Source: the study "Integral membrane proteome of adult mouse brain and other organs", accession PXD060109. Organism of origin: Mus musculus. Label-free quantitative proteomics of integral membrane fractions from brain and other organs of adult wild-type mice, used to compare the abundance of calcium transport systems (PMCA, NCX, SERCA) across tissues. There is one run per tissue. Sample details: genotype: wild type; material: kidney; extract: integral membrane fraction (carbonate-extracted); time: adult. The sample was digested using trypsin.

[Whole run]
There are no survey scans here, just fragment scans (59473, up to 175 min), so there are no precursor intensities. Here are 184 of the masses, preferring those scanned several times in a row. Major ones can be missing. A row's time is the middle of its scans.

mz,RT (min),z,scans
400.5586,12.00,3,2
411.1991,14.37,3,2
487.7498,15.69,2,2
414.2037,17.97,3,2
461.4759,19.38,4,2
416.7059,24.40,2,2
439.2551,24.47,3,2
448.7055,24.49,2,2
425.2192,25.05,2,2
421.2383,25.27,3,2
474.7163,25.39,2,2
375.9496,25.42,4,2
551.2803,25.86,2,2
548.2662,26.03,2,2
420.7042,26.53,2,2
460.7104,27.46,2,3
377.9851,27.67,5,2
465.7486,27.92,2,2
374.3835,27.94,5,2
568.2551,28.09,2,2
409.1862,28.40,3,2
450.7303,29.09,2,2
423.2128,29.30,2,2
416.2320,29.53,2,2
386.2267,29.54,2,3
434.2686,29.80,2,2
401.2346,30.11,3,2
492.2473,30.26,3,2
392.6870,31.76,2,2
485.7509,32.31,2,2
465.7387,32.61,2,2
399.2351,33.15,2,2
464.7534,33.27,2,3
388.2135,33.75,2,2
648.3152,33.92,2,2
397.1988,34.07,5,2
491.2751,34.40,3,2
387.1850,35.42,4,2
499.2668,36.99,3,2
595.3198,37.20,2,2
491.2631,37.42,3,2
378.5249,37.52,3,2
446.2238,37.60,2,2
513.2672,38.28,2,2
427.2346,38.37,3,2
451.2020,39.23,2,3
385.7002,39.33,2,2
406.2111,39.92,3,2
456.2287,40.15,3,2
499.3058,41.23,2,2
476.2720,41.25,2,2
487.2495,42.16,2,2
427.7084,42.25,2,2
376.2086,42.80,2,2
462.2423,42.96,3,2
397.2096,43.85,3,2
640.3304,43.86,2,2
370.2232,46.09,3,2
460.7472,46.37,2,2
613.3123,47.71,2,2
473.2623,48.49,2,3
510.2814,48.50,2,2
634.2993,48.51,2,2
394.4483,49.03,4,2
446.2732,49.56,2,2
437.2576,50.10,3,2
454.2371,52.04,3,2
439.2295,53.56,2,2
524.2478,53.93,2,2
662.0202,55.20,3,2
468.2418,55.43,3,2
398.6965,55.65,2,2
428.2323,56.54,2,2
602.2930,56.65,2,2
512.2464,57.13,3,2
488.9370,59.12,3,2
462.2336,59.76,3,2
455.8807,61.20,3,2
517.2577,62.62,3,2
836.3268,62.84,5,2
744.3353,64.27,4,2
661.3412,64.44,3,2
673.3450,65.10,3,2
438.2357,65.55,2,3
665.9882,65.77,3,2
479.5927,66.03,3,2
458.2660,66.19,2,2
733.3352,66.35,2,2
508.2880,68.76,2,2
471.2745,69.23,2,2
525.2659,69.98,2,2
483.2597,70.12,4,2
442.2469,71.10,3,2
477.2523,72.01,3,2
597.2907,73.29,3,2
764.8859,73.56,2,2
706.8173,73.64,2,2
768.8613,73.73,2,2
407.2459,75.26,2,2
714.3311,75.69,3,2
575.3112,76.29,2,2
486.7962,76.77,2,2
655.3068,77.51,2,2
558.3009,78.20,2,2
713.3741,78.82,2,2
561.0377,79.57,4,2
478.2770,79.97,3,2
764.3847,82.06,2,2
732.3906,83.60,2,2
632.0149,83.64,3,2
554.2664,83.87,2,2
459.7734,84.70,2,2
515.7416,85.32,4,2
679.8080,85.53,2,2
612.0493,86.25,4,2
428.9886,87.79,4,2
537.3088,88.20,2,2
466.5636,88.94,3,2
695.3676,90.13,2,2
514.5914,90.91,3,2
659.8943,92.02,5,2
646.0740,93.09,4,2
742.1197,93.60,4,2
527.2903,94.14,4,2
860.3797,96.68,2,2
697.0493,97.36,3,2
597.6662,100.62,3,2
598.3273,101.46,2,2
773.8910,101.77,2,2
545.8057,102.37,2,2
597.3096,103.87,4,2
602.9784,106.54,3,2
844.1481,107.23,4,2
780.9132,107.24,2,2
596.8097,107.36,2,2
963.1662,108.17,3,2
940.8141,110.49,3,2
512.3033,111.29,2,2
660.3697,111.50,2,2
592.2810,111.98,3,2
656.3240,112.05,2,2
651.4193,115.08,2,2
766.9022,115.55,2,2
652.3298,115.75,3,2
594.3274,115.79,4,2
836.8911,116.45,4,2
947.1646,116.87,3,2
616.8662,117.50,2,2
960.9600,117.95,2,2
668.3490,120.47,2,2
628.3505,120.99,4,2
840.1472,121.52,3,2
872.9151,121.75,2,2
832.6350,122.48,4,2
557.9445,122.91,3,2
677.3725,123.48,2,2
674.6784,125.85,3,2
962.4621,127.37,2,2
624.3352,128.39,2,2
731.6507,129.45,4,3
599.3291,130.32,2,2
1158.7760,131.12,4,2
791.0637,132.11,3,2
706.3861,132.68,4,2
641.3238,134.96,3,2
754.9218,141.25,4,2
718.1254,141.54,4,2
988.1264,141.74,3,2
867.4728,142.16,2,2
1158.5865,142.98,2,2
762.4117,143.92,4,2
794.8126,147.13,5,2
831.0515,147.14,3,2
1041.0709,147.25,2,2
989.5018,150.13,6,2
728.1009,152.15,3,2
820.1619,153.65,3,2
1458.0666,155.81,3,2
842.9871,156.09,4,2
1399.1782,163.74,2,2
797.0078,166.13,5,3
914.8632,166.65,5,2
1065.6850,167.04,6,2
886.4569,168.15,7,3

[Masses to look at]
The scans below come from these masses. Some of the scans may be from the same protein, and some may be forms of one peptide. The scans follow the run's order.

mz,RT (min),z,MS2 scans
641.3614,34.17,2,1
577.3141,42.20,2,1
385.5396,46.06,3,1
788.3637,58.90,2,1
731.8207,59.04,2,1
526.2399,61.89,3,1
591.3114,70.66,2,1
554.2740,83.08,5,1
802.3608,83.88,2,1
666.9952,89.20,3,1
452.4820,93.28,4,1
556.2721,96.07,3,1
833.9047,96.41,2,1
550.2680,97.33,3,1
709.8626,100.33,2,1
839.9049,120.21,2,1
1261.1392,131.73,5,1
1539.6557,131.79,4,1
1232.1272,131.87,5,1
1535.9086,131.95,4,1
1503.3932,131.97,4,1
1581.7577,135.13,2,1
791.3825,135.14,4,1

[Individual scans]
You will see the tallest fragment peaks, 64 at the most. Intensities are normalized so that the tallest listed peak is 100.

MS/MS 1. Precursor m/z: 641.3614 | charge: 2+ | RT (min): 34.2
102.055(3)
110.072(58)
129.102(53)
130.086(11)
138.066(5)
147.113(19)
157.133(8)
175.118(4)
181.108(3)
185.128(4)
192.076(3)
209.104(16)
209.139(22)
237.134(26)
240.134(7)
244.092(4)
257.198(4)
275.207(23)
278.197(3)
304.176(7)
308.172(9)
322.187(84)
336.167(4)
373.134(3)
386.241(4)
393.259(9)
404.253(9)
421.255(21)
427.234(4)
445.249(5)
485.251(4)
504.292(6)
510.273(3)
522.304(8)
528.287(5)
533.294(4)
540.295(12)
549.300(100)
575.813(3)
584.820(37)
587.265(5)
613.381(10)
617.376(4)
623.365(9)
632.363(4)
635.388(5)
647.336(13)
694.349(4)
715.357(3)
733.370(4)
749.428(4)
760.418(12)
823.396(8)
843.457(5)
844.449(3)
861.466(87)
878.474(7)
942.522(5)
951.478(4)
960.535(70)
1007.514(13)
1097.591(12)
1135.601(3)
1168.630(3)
Peak labels:
  147.113 y1 +K
  275.207 y2 +K
  404.253 y3 +E
  533.294 y4 +E
  647.336 y5 +N
  760.418 y6 +L
  861.466 y7 +T
  960.535 y8 +V
  1097.591 y9 +H
  549.300 y9²⁺
  1168.630 y10 +A
  584.820 y10²⁺
  185.128 b2 +IA
  322.187 b3 +H
  421.255 b4 +V
  522.304 b5 +T
  635.388 b6 +L
  749.428 b7 +N
  878.474 b8 +E
  1007.514 b9 +E
  1135.601 b10 +K
  129.102 y1-H2O
  130.086 y1-NH3
  257.198 y2-H2O
  386.241 y3-H2O
  843.457 y7-H2O
  942.522 y8-H2O
  540.295 y9-H2O²⁺
  575.813 y10-H2O²⁺
  304.176 b3-H2O
  504.292 b5-H2O
  617.376 b6-H2O
  157.133 a2
  393.259 a4
  181.108 AH-CO internal
  209.104 AH internal
  209.139 HV-CO internal
  237.134 HV internal
  244.092 NE internal
  308.172 AHV internal
  373.134 NEE internal
  102.055 E immonium
  110.072 H immonium
Leading candidate: IAHVTLNEEKK
Chance of being right: 0.99
Other candidates: n/a
From: Meprin A subunit alpha (Mep1a, P28825)

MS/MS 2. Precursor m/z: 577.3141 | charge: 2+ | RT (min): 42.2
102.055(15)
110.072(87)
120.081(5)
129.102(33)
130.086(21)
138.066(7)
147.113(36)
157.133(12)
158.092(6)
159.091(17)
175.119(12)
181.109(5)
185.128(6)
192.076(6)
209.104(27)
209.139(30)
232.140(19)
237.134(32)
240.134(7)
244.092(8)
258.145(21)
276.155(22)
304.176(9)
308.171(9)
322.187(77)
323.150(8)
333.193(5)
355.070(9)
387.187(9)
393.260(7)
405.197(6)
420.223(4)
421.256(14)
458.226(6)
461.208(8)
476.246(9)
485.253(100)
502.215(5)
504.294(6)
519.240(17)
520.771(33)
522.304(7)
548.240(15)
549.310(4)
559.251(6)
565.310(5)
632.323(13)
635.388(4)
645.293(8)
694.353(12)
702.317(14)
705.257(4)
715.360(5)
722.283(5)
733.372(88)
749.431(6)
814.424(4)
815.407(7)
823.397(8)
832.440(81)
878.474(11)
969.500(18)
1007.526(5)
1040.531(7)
Compared with scan 1, this peptide measures about 128.09 Da lighter. Recurring here: scan 1's b2, b3, b4, b5, b6, b7, b8 and y1. Moved by the same mass: scan 1's y3 to 276.155 (y2 here), y4 to 405.197 (y3 here), y5 to 519.240 (y4 here), y6 to 632.323 (y5 here), y7 to 733.372 (y6 here).
Peak labels:
  147.113 y1 +K
  276.155 y2 +E
  405.197 y3 +E
  519.240 y4 +N
  632.323 y5 +L
  733.372 y6 +T
  832.440 y7 +V
  969.500 y8 +H
  485.253 y8²⁺
  1040.531 y9 +A
  520.771 y9²⁺
  185.128 b2 +IA
  322.187 b3 +H
  421.256 b4 +V
  522.304 b5 +T
  635.388 b6 +L
  749.431 b7 +N
  878.474 b8 +E
  129.102 y1-H2O
  130.086 y1-NH3
  258.145 y2-H2O
  387.187 y3-H2O
  502.215 y4-NH3
  715.360 y6-H2O
  814.424 y7-H2O
  815.407 y7-NH3
  476.246 y8-H2O²⁺
  304.176 b3-H2O
  504.294 b5-H2O
  157.133 a2
  393.260 a4
  181.109 AH-CO internal
  209.104 AH internal
  209.139 HV-CO internal
  237.134 HV internal
  244.092 NE internal
  308.171 AHV internal
  458.226 TLNE internal
  102.055 E immonium
  110.072 H immonium
Leading candidate: IAHVTLNEEK
Chance of being right: 0.99
Other candidates: n/a
From: Meprin A subunit alpha (Mep1a, P28825)

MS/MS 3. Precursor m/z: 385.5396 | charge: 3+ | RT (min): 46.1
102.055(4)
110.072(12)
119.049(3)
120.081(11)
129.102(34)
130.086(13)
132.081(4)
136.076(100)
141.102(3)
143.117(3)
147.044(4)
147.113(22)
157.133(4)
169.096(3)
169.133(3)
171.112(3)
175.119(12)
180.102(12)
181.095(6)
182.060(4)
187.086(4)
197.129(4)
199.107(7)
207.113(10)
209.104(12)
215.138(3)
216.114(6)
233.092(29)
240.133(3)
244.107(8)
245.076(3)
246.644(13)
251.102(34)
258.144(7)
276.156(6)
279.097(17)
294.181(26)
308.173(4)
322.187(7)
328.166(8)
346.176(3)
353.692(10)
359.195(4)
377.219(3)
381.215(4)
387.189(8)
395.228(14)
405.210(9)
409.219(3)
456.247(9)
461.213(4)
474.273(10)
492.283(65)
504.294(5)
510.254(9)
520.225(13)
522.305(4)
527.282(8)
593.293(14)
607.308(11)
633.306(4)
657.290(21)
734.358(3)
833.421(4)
Relative to scan 2, the neutral mass is about 0.98 Da heavier. The peaks in common include scan 2's b3, b5, y1 and y2. Shifted by that mass: scan 2's y4 to 520.225, y5 to 633.306, y6 to 734.358, y7 to 833.421.
Peak labels:
  147.113 y1 +K
  276.156 y2 +E
  520.225 y4 +N[+0.9840]E
  633.306 y5 +L
  734.358 y6 +T
  833.421 y7 +V
  322.187 b3 +IAH
  522.305 b5 +VT
  129.102 y1-H2O
  130.086 y1-NH3
  258.144 y2-H2O
  387.189 y3-H2O
  504.294 b5-H2O
  157.133 a2
  102.055 E immonium
  110.072 H immonium
Leading candidate: IAHVTLN[+0.9840]EEK
Chance of being right: 0.99
Other candidates: n/a
From: Meprin A subunit alpha (Mep1a, P28825)

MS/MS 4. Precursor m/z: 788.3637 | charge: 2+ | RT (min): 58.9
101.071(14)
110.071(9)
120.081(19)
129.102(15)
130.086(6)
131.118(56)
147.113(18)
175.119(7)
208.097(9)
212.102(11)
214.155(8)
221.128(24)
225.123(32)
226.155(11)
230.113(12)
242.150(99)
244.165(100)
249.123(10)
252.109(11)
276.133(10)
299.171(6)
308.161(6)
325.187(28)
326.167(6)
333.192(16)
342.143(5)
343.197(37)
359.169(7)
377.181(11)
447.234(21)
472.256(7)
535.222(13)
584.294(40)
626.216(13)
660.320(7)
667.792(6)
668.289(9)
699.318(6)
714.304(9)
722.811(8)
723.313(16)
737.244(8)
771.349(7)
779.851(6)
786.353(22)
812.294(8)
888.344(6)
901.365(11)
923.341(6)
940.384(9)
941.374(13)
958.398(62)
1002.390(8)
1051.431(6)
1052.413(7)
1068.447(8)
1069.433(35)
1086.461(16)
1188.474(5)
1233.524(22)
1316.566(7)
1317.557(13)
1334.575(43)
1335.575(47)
Peak labels:
  147.113 y1 +K
  333.192 y2 +W
  447.234 y3 +N
  584.294 y4 +H
  699.318 y5 +D
  786.353 y6 +S
  958.398 y8 +GD
  1086.461 y9 +Q
  1233.524 y10 +F
  1334.575 y11 +T
  667.792 y11²⁺
  242.150 b2 +IQ
  343.197 b3 +T
  129.102 y1-H2O
  130.086 y1-NH3
  940.384 y8-H2O
  941.374 y8-NH3
  1068.447 y9-H2O
  1069.433 y9-NH3
  535.222 y9-NH3²⁺
  1316.566 y11-H2O
  1317.557 y11-NH3
  722.811 y12-H2O²⁺
  723.313 y12-NH3²⁺
  225.123 b2-NH3
  325.187 b3-H2O
  326.167 b3-NH3
  472.256 b4-H2O
  214.155 a2
  779.851 p-NH3²⁺
  212.102 QT-H2O internal
  221.128 TF-CO internal
  230.113 QT internal
  249.123 TF internal
  252.109 HN internal
  276.133 FQ internal
  359.169 QTF-H2O internal
  377.181 QTF internal
  101.071 Q immonium
  110.071 H immonium
  120.081 F immonium
  668.289 y11²⁺ M+1
  1335.575 y11 M+1
Leading candidate: IQTFQGDSDHNWK
Chance of being right: 0.99
Other candidates: n/a
From: Meprin A subunit alpha (Mep1a, P28825)

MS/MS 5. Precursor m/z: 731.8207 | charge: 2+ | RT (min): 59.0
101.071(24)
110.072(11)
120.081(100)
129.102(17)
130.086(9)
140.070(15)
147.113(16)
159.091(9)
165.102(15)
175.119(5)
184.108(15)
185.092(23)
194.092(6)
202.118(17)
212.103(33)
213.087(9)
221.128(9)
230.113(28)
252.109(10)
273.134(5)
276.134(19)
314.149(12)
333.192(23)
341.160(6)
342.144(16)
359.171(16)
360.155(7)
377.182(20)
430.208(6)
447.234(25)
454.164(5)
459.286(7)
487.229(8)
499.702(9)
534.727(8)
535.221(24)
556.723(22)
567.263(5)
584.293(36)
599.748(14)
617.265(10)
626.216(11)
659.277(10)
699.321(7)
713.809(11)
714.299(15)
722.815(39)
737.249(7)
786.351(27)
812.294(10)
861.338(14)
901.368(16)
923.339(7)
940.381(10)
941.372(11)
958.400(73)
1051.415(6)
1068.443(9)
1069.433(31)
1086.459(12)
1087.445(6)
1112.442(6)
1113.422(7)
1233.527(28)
Relative to scan 4, the neutral mass is about 113.09 Da lighter. The peaks in common include scan 4's y2, y3, y4, y5, y6, y8, y9 and y10. Moved by the same mass: scan 4's b3 to 230.113 (b2 here).
Peak labels:
  147.113 y1 +K
  333.192 y2 +W
  447.234 y3 +N
  584.293 y4 +H
  699.321 y5 +D
  786.351 y6 +S
  958.400 y8 +GD
  1086.459 y9 +Q
  1233.527 y10 +F
  617.265 y10²⁺
  230.113 b2 +QT
  377.182 b3 +F
  129.102 y1-H2O
  130.086 y1-NH3
  430.208 y3-NH3
  567.263 y4-NH3
  940.381 y8-H2O
  941.372 y8-NH3
  1068.443 y9-H2O
  1069.433 y9-NH3
  534.727 y9-H2O²⁺
  535.221 y9-NH3²⁺
  212.103 b2-H2O
  213.087 b2-NH3
  359.171 b3-H2O
  360.155 b3-NH3
  487.229 b4-H2O
  659.277 b6-H2O
  861.338 b8-H2O
  499.702 b9-H2O²⁺
  1112.442 b10-H2O
  1113.422 b10-NH3
  556.723 b10-H2O²⁺
  101.071 a1
  202.118 a2
  722.815 p-H2O²⁺
  252.109 HN internal
  276.134 FQ internal
  454.164 SDHN internal
  110.072 H immonium
  120.081 F immonium
  159.091 W immonium
Leading candidate: QTFQGDSDHNWK
Chance of being right: 0.99
Other candidates: n/a
From: Meprin A subunit alpha (Mep1a, P28825)

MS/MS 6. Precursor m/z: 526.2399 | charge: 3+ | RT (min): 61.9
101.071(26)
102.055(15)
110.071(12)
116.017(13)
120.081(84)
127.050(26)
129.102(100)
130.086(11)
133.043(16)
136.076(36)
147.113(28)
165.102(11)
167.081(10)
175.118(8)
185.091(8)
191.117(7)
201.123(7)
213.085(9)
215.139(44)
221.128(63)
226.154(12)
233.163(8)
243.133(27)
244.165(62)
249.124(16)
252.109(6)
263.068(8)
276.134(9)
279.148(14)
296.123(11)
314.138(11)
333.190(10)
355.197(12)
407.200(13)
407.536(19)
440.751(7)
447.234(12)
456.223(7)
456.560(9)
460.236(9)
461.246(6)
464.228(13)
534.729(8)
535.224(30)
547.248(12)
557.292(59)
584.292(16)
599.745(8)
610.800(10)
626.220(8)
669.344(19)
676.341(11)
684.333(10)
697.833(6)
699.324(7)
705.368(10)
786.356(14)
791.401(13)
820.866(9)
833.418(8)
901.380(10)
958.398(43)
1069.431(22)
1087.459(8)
Compared with scan 4, the neutral mass is about 0.99 Da heavier. The peaks in common include scan 4's y1, y2, y3, y4, y5, y6 and y8. Moved by the same mass: that scan's b2 to 243.133.
Peak labels:
  147.113 y1 +K
  333.190 y2 +W
  447.234 y3 +N
  584.292 y4 +H
  699.324 y5 +D
  786.356 y6 +S
  901.380 y7 +D
  958.398 y8 +G
  243.133 b2 +IQ[+0.9840]
  129.102 y1-H2O
  130.086 y1-NH3
  1069.431 y9-NH3
  534.729 y9-H2O²⁺
  535.224 y9-NH3²⁺
  215.139 a2
  101.071 Q immonium
  110.071 H immonium
  120.081 F immonium
Leading candidate: IQ[+0.9840]TFQGDSDHNWK
Chance of being right: 0.95
Other candidates: n/a
From: Meprin A subunit alpha (Mep1a, P28825)

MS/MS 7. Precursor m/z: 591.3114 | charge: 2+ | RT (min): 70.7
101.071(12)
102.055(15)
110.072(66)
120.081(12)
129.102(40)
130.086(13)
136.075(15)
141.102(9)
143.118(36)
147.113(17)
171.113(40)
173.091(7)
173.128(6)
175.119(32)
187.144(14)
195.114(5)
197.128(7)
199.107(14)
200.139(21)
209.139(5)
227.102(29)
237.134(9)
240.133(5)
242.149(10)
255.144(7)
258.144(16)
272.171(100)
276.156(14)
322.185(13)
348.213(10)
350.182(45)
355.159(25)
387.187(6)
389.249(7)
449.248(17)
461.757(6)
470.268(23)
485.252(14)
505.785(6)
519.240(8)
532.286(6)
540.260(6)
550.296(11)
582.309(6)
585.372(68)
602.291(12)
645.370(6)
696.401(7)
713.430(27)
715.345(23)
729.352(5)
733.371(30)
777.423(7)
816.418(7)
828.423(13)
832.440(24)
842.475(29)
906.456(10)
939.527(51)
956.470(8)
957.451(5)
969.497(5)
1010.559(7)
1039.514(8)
Compared with scan 2, this peptide measures about 27.99 Da heavier. Shared peaks include scan 2's y1, y2, y4, y6, y7, y8 and y8²⁺. Moved by the same mass: scan 2's b3 to 350.182, b4 to 449.248, b5 to 550.296, b7 to 777.423, b8 to 906.456.
Peak labels:
  147.113 y1 +K
  276.156 y2 +E
  519.240 y4 +NE
  733.371 y6 +TL
  832.440 y7 +V
  969.497 y8 +H
  485.252 y8²⁺
  350.182 b3 +[+27.9949]-IAH
  449.248 b4 +V
  550.296 b5 +T
  777.423 b7 +LN
  906.456 b8 +E
  129.102 y1-H2O
  130.086 y1-NH3
  258.144 y2-H2O
  387.187 y3-H2O
  195.114 b2-H2O
  532.286 b5-H2O
  645.370 b6-H2O
  322.185 a3
  582.309 p-H2O²⁺
  102.055 E immonium
  110.072 H immonium
Leading candidate: [+27.9949]-IAHVTLNEEK
Chance of being right: 0.85
Other candidates: n/a
From: Meprin A subunit alpha (Mep1a, P28825)

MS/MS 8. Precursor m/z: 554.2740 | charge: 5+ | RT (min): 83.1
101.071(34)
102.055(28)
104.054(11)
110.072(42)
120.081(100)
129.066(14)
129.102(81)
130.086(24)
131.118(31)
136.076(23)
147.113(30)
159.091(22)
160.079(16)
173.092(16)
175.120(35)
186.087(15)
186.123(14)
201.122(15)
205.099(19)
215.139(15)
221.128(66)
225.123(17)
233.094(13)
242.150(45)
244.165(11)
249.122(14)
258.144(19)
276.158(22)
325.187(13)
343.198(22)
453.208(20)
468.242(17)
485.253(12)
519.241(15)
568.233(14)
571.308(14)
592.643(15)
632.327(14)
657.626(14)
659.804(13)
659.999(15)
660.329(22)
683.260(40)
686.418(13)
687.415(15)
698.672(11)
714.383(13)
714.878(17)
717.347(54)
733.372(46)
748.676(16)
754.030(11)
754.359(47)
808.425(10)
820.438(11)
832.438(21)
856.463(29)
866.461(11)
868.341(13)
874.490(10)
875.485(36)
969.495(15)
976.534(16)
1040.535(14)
Peak labels:
  147.113 y1 +K
  276.158 y2 +E
  519.241 y4 +NE
  632.327 y5 +L
  733.372 y6 +T
  832.438 y7 +V
  969.495 y8 +H
  485.253 y8²⁺
  1040.535 y9 +A
  592.643 y14³⁺
  659.999 y16³⁺ +SD
  717.347 y18³⁺ +GD
  242.150 b2 +IQ
  343.198 b3 +T
  129.102 y1-H2O
  130.086 y1-NH3
  258.144 y2-H2O
  225.123 b2-NH3
  325.187 b3-H2O
  101.071 Q immonium
  102.055 E immonium
  110.072 H immonium
  120.081 F immonium
  159.091 W immonium
  660.329 y16³⁺ M+1
Leading candidate: IQTFQGDSDH[+57.0215]NWKIAHVTLNEEK
Chance of being right: 0.35
Other candidates: IQTFQGDSDHNWK[+57.0215]IAHVTLNEEK (prob. 0.20); IQTFQGDSD[+57.0215]HNWKIAHVTLNEEK (prob. 0.05); IQTFQGD[+57.0215]SDHNWKIAHVTLNEEK (prob. 0.05)
The doubt is over which residue is modified.
From: Meprin A subunit alpha (Mep1a, P28825), if the peptide is right

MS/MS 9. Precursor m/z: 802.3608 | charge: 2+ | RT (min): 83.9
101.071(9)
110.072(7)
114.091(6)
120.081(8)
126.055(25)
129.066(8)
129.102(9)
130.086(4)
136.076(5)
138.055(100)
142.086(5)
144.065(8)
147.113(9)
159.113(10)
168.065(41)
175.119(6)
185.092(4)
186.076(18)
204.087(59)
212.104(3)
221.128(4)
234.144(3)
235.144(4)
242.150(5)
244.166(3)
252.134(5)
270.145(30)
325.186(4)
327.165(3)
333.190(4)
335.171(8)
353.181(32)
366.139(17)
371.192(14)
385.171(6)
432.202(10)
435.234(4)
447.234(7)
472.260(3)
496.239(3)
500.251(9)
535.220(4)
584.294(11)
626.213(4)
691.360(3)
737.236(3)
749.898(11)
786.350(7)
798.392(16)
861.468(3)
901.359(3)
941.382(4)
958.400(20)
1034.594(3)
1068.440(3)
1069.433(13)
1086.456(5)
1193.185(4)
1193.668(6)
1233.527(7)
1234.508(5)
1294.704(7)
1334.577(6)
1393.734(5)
Relative to scan 4, this peptide measures about 27.99 Da heavier. Recurring here: scan 4's y2, y3, y4, y6, y8, y9, y10 and y11. Moved by the same mass: that scan's b2 to 270.145, b3 to 371.192.
Peak labels:
  147.113 y1 +K
  333.190 y2 +W
  447.234 y3 +N
  584.294 y4 +H
  786.350 y6 +SD
  958.400 y8 +GD
  1086.456 y9 +Q
  1233.527 y10 +F
  1334.577 y11 +T
  142.086 b1 +[+27.9949]-I
  270.145 b2 +Q
  371.192 b3 +T
  129.102 y1-H2O
  130.086 y1-NH3
  941.382 y8-NH3
  1068.440 y9-H2O
  1069.433 y9-NH3
  535.220 y9-NH3²⁺
  252.134 b2-H2O
  353.181 b3-H2O
  500.251 b4-H2O
  114.091 a1
  242.150 a2
  101.071 Q immonium
  110.072 H immonium
  120.081 F immonium
Leading candidate: [+27.9949]-IQTFQGDSDHNWK
Chance of being right: 0.90
Other candidates: n/a
From: Meprin A subunit alpha (Mep1a, P28825)

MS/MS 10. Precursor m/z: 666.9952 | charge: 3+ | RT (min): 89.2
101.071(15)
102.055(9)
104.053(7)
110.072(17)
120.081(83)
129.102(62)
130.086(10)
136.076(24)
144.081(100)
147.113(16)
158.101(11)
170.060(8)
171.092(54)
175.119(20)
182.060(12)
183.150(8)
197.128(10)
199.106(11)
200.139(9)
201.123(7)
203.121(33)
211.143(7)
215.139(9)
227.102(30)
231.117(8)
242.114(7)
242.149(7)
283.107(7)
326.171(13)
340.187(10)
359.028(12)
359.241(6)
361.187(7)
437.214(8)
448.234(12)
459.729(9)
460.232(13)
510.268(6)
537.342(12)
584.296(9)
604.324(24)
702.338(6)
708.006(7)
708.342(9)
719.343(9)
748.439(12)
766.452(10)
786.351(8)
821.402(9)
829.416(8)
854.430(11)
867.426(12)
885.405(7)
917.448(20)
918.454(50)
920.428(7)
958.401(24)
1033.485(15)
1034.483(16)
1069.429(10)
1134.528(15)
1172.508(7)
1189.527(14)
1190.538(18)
Relative to scan 4, the neutral mass is about 423.25 Da heavier. The peaks in common include that scan's y1, y4, y6 and y8. Moved by the same mass: that scan's b3 to 766.452 (b7 here).
Peak labels:
  147.113 y1 +K
  584.296 y4 +HNW
  786.351 y6 +SD
  958.401 y8 +GD
  537.342 b5
  766.452 b7 +QT
  708.342 b13²⁺
  129.102 y1-H2O
  130.086 y1-NH3
  1069.429 y9-NH3
  748.439 b7-H2O
  197.128 a2
  101.071 Q immonium
  110.072 H immonium
  120.081 F immonium
Leading candidate: [-17.0265]-QLAKIQTFQGDSDHNWK
Chance of being right: 0.90
Other candidates: n/a
From: Meprin A subunit alpha (Mep1a, P28825)

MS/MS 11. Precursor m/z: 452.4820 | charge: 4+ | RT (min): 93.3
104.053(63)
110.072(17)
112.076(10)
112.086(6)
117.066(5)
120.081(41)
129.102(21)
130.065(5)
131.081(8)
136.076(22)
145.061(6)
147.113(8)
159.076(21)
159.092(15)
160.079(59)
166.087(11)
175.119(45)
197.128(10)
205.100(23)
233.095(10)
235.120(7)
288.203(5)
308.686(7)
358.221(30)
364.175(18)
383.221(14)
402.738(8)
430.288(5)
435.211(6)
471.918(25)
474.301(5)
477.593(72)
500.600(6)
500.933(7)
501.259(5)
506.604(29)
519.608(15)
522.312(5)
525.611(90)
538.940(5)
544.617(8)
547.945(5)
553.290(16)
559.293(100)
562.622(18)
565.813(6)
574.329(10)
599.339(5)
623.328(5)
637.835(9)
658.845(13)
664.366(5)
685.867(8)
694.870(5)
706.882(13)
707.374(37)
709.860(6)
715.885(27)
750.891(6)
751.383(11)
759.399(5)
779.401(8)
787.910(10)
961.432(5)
Peak labels:
  175.119 y1 +R
  430.288 y3 +VR
  308.686 y4²⁺ +W
  358.221 y5²⁺ +V
  574.329 y8²⁺ +RFE
  383.221 y8³⁺
  715.885 y11²⁺ +PAD
  477.593 y11³⁺
  759.399 y12²⁺ +S
  506.604 y12³⁺
  787.910 y13²⁺ +G
  525.611 y13³⁺
  559.293 y14³⁺ +T
  233.095 b2 +MT
  599.339 y4-NH3
  565.813 y8-NH3²⁺
  623.328 y9-NH3²⁺
  658.845 y10-NH3²⁺
  706.882 y11-H2O²⁺
  707.374 y11-NH3²⁺
  750.891 y12-NH3²⁺
  779.401 y13-NH3²⁺
  205.100 a2
  117.066 GS-CO internal
  131.081 TG-CO internal
  145.061 GS internal
  159.076 TG internal
  104.053 M immonium
  112.086 R-NH3 immonium
  120.081 F immonium
  159.092 W immonium
Leading candidate: MTGSPADRFEVWVRR
Chance of being right: 0.99
Other candidates: n/a
From: Meprin A subunit alpha (Mep1a, P28825)

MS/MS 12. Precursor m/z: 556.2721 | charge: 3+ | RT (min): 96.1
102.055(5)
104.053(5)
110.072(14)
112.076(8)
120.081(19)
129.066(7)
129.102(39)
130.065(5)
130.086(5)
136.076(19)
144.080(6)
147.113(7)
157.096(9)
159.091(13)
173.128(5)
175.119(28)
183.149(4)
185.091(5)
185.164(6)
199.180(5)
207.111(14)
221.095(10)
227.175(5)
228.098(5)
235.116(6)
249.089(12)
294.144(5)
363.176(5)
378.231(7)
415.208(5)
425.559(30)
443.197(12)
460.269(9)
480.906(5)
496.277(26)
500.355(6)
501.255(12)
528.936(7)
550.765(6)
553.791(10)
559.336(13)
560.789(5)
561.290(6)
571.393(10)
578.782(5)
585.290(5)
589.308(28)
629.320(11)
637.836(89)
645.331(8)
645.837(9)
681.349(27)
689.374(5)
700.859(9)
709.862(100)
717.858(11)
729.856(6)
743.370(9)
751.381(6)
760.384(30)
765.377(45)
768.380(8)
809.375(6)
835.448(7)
Peak labels:
  175.119 y1 +R
  460.269 y3 +WV
  559.336 y4 +V
  835.448 y6 +FE
  496.277 y7²⁺ +R
  553.791 y8²⁺ +D
  589.308 y9²⁺ +A
  637.836 y10²⁺ +P
  681.349 y11²⁺ +S
  709.862 y12²⁺ +G
  760.384 y13²⁺ +T
  249.089 b2 +M[+15.9949]T
  629.320 y10-NH3²⁺
  700.859 y12-H2O²⁺
  751.381 y13-H2O²⁺
  185.091 b2-CH4SO
  221.095 a2
  102.055 E immonium
  104.053 M immonium
  120.081 F immonium
  159.091 W immonium
Leading candidate: M[+15.9949]TGSPADRFEVWVR
Chance of being right: 0.99
Other candidates: n/a
From: Meprin A subunit alpha (Mep1a, P28825)

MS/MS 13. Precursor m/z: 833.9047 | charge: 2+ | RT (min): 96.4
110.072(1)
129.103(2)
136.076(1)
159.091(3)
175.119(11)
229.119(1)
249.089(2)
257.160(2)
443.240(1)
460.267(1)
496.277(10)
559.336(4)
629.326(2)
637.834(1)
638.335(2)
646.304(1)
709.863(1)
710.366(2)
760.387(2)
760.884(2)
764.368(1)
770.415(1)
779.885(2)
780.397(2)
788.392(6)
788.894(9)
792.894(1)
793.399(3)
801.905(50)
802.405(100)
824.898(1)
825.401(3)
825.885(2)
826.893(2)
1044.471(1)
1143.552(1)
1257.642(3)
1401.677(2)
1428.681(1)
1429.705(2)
Same neutral mass as scan 12, at another charge and at about the same time. The peaks in common include scan 12's b2, y1, y3, y4, y7²⁺, y10²⁺, y12²⁺ and y13²⁺.
Peak labels:
  175.119 y1 +R
  460.267 y3 +WV
  559.336 y4 +V
  496.277 y7²⁺ +RFE
  637.834 y10²⁺ +PAD
  709.863 y12²⁺ +GS
  760.387 y13²⁺ +T
  249.089 b2 +M[+15.9949]T
  257.160 y2-NH3
  443.240 y3-NH3
  1257.642 y10-NH3
  629.326 y10-NH3²⁺
  1044.471 b10-CH4SO
  801.905 p-CH4SO²⁺
  824.898 p-H2O²⁺
  159.091 W immonium
  638.335 y10²⁺ M+1
  710.366 y12²⁺ M+1
  760.884 y13²⁺ M+1
Leading candidate: M[+15.9949]TGSPADRFEVWVR
Chance of being right: 0.99
Other candidates: n/a
From: Meprin A subunit alpha (Mep1a, P28825)

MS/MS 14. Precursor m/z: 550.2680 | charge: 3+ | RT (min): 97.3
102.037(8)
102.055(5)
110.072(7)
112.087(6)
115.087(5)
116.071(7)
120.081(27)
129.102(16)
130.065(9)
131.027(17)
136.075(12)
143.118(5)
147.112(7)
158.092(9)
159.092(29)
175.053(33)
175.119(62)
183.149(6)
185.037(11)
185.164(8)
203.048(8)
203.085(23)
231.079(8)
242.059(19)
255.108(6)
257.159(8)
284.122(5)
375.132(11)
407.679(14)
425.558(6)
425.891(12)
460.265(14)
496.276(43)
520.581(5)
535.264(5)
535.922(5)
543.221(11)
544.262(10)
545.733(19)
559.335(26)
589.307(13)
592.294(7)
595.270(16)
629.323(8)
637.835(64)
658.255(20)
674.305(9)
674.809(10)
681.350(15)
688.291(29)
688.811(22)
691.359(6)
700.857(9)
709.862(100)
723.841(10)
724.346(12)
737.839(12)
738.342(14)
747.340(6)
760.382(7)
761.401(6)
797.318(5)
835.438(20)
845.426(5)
Relative to scan 12, the neutral mass is about 18.01 Da lighter. Shared peaks include scan 12's y3, y4, y6, y7²⁺, y9²⁺, y10²⁺, y11²⁺ and y12²⁺. Moved by the same mass: that scan's b2 to 231.079.
Peak labels:
  175.119 y1 +R
  460.265 y3 +WV
  559.335 y4 +V
  835.438 y6 +FE
  496.276 y7²⁺ +R
  589.307 y9²⁺ +AD
  637.835 y10²⁺ +P
  681.350 y11²⁺ +S
  709.862 y12²⁺ +G
  231.079 b2 +M[+15.9949]T[-18.0106]
  375.132 b4 +GS
  543.221 b6 +PA
  658.255 b7 +D
  407.679 b8²⁺ +R
  545.733 b10²⁺ +FE
  595.270 b11²⁺ +V
  737.839 b13²⁺ +WV
  158.092 y1-NH3
  257.159 y2-NH3
  629.323 y10-NH3²⁺
  700.857 y12-H2O²⁺
  797.318 b8-NH3
  203.085 a2
  544.262 p-H2O³⁺
  284.122 PAD internal
  102.055 E immonium
  112.087 R-NH3 immonium
  120.081 F immonium
  159.092 W immonium
  738.342 b13²⁺ M+1
Leading candidate: M[+15.9949]T[-18.0106]GSPADRFEVWVR
Chance of being right: 0.90
Other candidates: n/a
From: Meprin A subunit alpha (Mep1a, P28825)

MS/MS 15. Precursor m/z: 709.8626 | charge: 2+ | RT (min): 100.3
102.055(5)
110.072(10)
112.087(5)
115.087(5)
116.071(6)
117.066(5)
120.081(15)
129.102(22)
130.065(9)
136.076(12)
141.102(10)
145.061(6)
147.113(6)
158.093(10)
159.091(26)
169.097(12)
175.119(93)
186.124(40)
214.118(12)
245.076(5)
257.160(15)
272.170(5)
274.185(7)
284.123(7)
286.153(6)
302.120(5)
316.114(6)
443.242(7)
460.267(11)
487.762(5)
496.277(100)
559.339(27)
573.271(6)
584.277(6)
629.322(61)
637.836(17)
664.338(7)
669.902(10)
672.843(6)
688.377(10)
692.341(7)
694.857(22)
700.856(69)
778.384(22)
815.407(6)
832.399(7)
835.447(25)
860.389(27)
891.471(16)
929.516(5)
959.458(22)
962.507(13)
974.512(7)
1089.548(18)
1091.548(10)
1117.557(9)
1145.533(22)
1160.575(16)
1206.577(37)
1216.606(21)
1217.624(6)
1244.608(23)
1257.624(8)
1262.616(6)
Against scan 12, this peptide measures about 248.08 Da lighter. The peaks in common include scan 12's y1, y3, y4, y6, y7²⁺ and y10²⁺.
Peak labels:
  175.119 y1 +R
  274.185 y2 +V
  460.267 y3 +W
  559.339 y4 +V
  688.377 y5 +E
  835.447 y6 +F
  496.277 y7²⁺ +R
  637.836 y10²⁺ +PAD
  145.061 b2 +GS
  584.277 b6
  860.389 b8 +FE
  959.458 b9 +V
  1145.533 b10 +W
  573.271 b10²⁺
  1244.608 b11 +V
  158.093 y1-NH3
  257.160 y2-NH3
  443.242 y3-NH3
  974.512 y7-NH3
  487.762 y7-NH3²⁺
  1089.548 y8-NH3
  1160.575 y9-NH3
  1257.624 y10-NH3
  629.322 y10-NH3²⁺
  672.843 y11-NH3²⁺
  117.066 a2
  214.118 a3
  832.399 a8
  1216.606 a11
  700.856 p-H2O²⁺
  141.102 PA-CO internal
  169.097 PA internal
  284.123 PAD internal
  286.153 VW internal
  102.055 E immonium
  112.087 R-NH3 immonium
  120.081 F immonium
  159.091 W immonium
Leading candidate: GSPADRFEVWVR
Chance of being right: 0.99
Other candidates: n/a
From: Meprin A subunit alpha (Mep1a, P28825)

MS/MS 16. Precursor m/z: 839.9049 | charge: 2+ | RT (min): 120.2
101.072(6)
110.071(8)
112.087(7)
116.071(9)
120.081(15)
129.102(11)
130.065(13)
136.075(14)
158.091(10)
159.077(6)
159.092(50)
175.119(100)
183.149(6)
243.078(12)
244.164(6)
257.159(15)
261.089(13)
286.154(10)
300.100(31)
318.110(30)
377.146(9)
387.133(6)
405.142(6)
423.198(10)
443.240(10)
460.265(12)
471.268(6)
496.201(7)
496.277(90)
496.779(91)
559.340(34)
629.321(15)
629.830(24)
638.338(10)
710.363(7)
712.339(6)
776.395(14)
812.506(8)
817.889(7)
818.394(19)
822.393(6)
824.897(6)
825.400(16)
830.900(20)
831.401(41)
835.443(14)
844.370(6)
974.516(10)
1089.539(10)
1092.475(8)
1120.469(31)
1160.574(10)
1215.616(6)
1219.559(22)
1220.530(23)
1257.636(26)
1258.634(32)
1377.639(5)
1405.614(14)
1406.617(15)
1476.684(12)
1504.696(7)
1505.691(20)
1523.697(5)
Against scan 13, this peptide measures about 12.00 Da heavier. Shared peaks include scan 13's y1, y3, y4 and y7²⁺. Moved by the same mass: that scan's b2 to 261.089.
Peak labels:
  175.119 y1 +R
  460.265 y3 +WV
  559.340 y4 +V
  835.443 y6 +FE
  496.277 y7²⁺ +R
  261.089 b2 +[+27.9949]-MT
  318.110 b3 +G
  405.142 b4 +S
  1120.469 b10
  1405.614 b12 +VW
  1504.696 b13 +V
  158.091 y1-NH3
  257.159 y2-NH3
  443.240 y3-NH3
  974.516 y7-NH3
  1089.539 y8-NH3
  1160.574 y9-NH3
  1257.636 y10-NH3
  629.321 y10-NH3²⁺
  243.078 b2-H2O
  300.100 b3-H2O
  387.133 b4-H2O
  377.146 a4
  1092.475 a10
  1476.684 a13
  830.900 p-H2O²⁺
  159.077 TG internal
  286.154 VW internal
  112.087 R-NH3 immonium
  120.081 F immonium
  159.092 W immonium
  496.779 y7²⁺ M+1
  1258.634 y10-NH3 M+1
  1406.617 b12 M+1
Leading candidate: [+27.9949]-MTGSPADRFEVWVR
Chance of being right: 0.85
Other candidates: n/a
From: Meprin A subunit alpha (Mep1a, P28825)

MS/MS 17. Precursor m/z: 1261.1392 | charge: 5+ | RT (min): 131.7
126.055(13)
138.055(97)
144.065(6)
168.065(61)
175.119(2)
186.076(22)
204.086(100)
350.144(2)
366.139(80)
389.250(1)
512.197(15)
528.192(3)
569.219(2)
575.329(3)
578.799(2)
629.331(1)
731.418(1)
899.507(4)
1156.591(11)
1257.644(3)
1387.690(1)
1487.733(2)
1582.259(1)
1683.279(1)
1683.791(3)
Peak labels: nothing assigned
Leading candidate: unidentified

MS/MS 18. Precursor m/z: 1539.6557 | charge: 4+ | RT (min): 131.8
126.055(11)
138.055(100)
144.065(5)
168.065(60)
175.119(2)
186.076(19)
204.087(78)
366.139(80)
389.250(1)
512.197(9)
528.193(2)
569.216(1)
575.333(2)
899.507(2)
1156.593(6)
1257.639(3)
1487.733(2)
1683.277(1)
Peak labels: nothing assigned
Leading candidate: none found

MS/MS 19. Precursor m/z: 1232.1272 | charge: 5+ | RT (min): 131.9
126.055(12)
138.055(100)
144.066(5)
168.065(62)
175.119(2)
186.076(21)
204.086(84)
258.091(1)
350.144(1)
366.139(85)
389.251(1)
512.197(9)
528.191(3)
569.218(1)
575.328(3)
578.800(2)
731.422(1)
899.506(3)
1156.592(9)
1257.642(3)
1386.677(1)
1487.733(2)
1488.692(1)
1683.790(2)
Peak labels: nothing assigned
Leading candidate: unidentified

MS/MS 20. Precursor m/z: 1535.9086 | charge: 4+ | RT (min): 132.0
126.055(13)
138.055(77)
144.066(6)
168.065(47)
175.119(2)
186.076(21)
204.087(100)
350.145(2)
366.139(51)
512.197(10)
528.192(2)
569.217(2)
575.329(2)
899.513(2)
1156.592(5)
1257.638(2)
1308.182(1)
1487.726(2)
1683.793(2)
Peak labels: nothing assigned
Leading candidate: unknown

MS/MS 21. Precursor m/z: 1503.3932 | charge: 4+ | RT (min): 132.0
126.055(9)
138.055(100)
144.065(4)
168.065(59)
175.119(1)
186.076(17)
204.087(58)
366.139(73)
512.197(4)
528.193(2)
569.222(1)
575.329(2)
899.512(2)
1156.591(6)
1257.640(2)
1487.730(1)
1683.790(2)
Peak labels: nothing assigned
Leading candidate: no reliable match

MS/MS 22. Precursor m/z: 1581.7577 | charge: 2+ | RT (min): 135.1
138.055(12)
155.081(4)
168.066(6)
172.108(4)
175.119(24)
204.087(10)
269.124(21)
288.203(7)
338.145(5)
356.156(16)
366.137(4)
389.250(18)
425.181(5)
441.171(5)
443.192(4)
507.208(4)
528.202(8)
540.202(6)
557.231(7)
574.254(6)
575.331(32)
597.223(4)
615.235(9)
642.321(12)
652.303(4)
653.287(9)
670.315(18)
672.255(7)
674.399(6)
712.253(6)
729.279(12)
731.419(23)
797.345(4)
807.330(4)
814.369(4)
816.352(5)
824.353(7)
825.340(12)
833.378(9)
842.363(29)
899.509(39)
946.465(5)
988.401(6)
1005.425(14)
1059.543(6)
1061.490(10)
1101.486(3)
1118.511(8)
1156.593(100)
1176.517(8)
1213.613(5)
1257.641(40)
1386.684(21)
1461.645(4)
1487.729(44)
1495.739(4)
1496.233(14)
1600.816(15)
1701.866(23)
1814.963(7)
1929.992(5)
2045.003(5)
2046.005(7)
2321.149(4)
Peak labels:
  175.119 y1 +R
  288.203 y2 +I
  389.250 y3 +T
  575.331 y4 +W
  674.399 y5 +V
  731.419 y6 +G
  899.509 y8 +PA
  1059.543 y9 +C[+57.0215]
  1156.593 y10 +P
  1257.641 y11 +T
  1386.684 y12 +E
  1487.729 y13 +T
  1600.816 y14 +L
  1701.866 y15 +T
  2045.003 y18 +DDI
  2321.149 y20 +YL
  1495.739 y28²⁺
  441.171 b5
  528.202 b6 +S
  615.235 b7 +S
  672.255 b8 +G
  729.279 b9 +G
  842.363 b10 +I
  1005.425 b11 +Y
  1118.511 b12 +L
  1461.645 b15 +DDI
  597.223 b7-H2O
  712.253 b9-NH3
  824.353 b10-H2O
  825.340 b10-NH3
  988.401 b11-NH3
  1101.486 b12-NH3
  814.369 a10
  155.081 PG internal
  269.124 PGN internal
  356.156 PGNS internal
  443.192 PGNSS internal
  507.208 YLDD internal
  1496.233 y28²⁺ M+1
  2046.005 y18 M+1
Leading candidate: GDPGNSSGGIYLDDITLTETPC[+57.0215]PAGVWTIR
Chance of being right: 0.99
Other candidates: n/a
From: Meprin A subunit alpha (Mep1a, P28825)

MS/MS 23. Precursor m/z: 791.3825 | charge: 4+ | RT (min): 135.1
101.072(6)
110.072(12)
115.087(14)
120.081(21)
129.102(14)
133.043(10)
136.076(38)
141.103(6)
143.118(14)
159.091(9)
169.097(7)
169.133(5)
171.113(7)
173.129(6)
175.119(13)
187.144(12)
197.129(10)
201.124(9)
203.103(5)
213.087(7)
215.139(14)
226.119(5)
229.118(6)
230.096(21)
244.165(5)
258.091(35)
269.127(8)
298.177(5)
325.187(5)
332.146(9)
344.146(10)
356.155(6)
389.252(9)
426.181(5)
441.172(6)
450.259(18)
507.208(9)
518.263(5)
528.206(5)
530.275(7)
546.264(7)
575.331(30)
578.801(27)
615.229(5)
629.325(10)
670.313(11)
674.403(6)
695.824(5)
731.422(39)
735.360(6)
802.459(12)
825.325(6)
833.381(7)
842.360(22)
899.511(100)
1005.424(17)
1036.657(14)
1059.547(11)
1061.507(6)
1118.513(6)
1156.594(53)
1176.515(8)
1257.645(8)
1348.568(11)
The same neutral mass as scan 22, at another charge and at about the same time. The peaks in common include that scan's y3, y4, y5, y6, y8, y9, y10 and y11.
Peak labels:
  175.119 y1 +R
  389.252 y3 +TI
  575.331 y4 +W
  674.403 y5 +V
  731.422 y6 +G
  802.459 y7 +A
  899.511 y8 +P
  450.259 y8²⁺
  1059.547 y9 +C[+57.0215]
  530.275 y9²⁺
  1156.594 y10 +P
  578.801 y10²⁺
  1257.645 y11 +T
  629.325 y11²⁺
  441.172 b5
  528.206 b6 +S
  842.360 b10
  1005.424 b11 +Y
  1118.513 b12 +L
  1348.568 b14 +DD
  735.360 y13-H2O²⁺
  141.103 PA-CO internal
  143.118 GI-CO internal
  169.097 PA internal
  171.113 GI internal
  187.144 IT-CO internal
  197.129 IT-H2O internal
  201.124 LD-CO internal
  213.087 DP internal
  215.139 IT internal
  226.119 PAG internal
  229.118 LD internal
  230.096 PC[+57.0215]-CO internal
  258.091 PC[+57.0215] internal
  269.127 PGN internal
  325.187 PAGV internal
  332.146 TET internal
  344.146 LDD internal
  356.155 PGNS internal
  426.181 PC[+57.0215]PA internal
  507.208 YLDD internal
  133.043 C(cam) immonium
  136.076 Y immonium
  159.091 W immonium
Leading candidate: GDPGNSSGGIYLDDITLTETPC[+57.0215]PAGVWTIR
Chance of being right: 0.99
Other candidates: n/a
From: Meprin A subunit alpha (Mep1a, P28825)

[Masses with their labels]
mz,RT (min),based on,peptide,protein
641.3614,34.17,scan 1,IAHVTLNEEKK,Mep1a
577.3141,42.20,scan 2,IAHVTLNEEK,Mep1a
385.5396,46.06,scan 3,IAHVTLN[+0.9840]EEK,Mep1a
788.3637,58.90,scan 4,IQTFQGDSDHNWK,Mep1a
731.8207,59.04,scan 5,QTFQGDSDHNWK,Mep1a
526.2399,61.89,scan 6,IQ[+0.9840]TFQGDSDHNWK,Mep1a
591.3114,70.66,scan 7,[+27.9949]-IAHVTLNEEK,Mep1a
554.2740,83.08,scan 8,IQTFQGDSDH[+57.0215]NWKIAHVTLNEEK (only a guess),"Mep1a, if the peptide is right"
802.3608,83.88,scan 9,[+27.9949]-IQTFQGDSDHNWK,Mep1a
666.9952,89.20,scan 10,[-17.0265]-QLAKIQTFQGDSDHNWK,Mep1a
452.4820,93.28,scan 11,MTGSPADRFEVWVRR,Mep1a
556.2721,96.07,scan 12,M[+15.9949]TGSPADRFEVWVR,Mep1a
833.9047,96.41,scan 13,M[+15.9949]TGSPADRFEVWVR,Mep1a
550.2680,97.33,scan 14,M[+15.9949]T[-18.0106]GSPADRFEVWVR,Mep1a
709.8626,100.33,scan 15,GSPADRFEVWVR,Mep1a
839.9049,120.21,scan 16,[+27.9949]-MTGSPADRFEVWVR,Mep1a
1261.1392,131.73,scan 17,not assigned,-
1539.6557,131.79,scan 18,not assigned,-
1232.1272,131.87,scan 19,not assigned,-
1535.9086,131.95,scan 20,not assigned,-
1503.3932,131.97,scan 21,not assigned,-
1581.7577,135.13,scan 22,GDPGNSSGGIYLDDITLTETPC[+57.0215]PAGVWTIR,Mep1a
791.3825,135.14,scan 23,GDPGNSSGGIYLDDITLTETPC[+57.0215]PAGVWTIR,Mep1a

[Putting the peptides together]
- Scans 1, 2, 3, 4, 5, 6, 7, 9, 10, 11, 12, 13, 14, 15, 16, 22 and 23: 9 peptides of Meprin A subunit alpha (Mep1a, P28825). These scans cover residues 349-363, 372-399 and 409-438 of its 747 residues. Scan 8 may belong here too.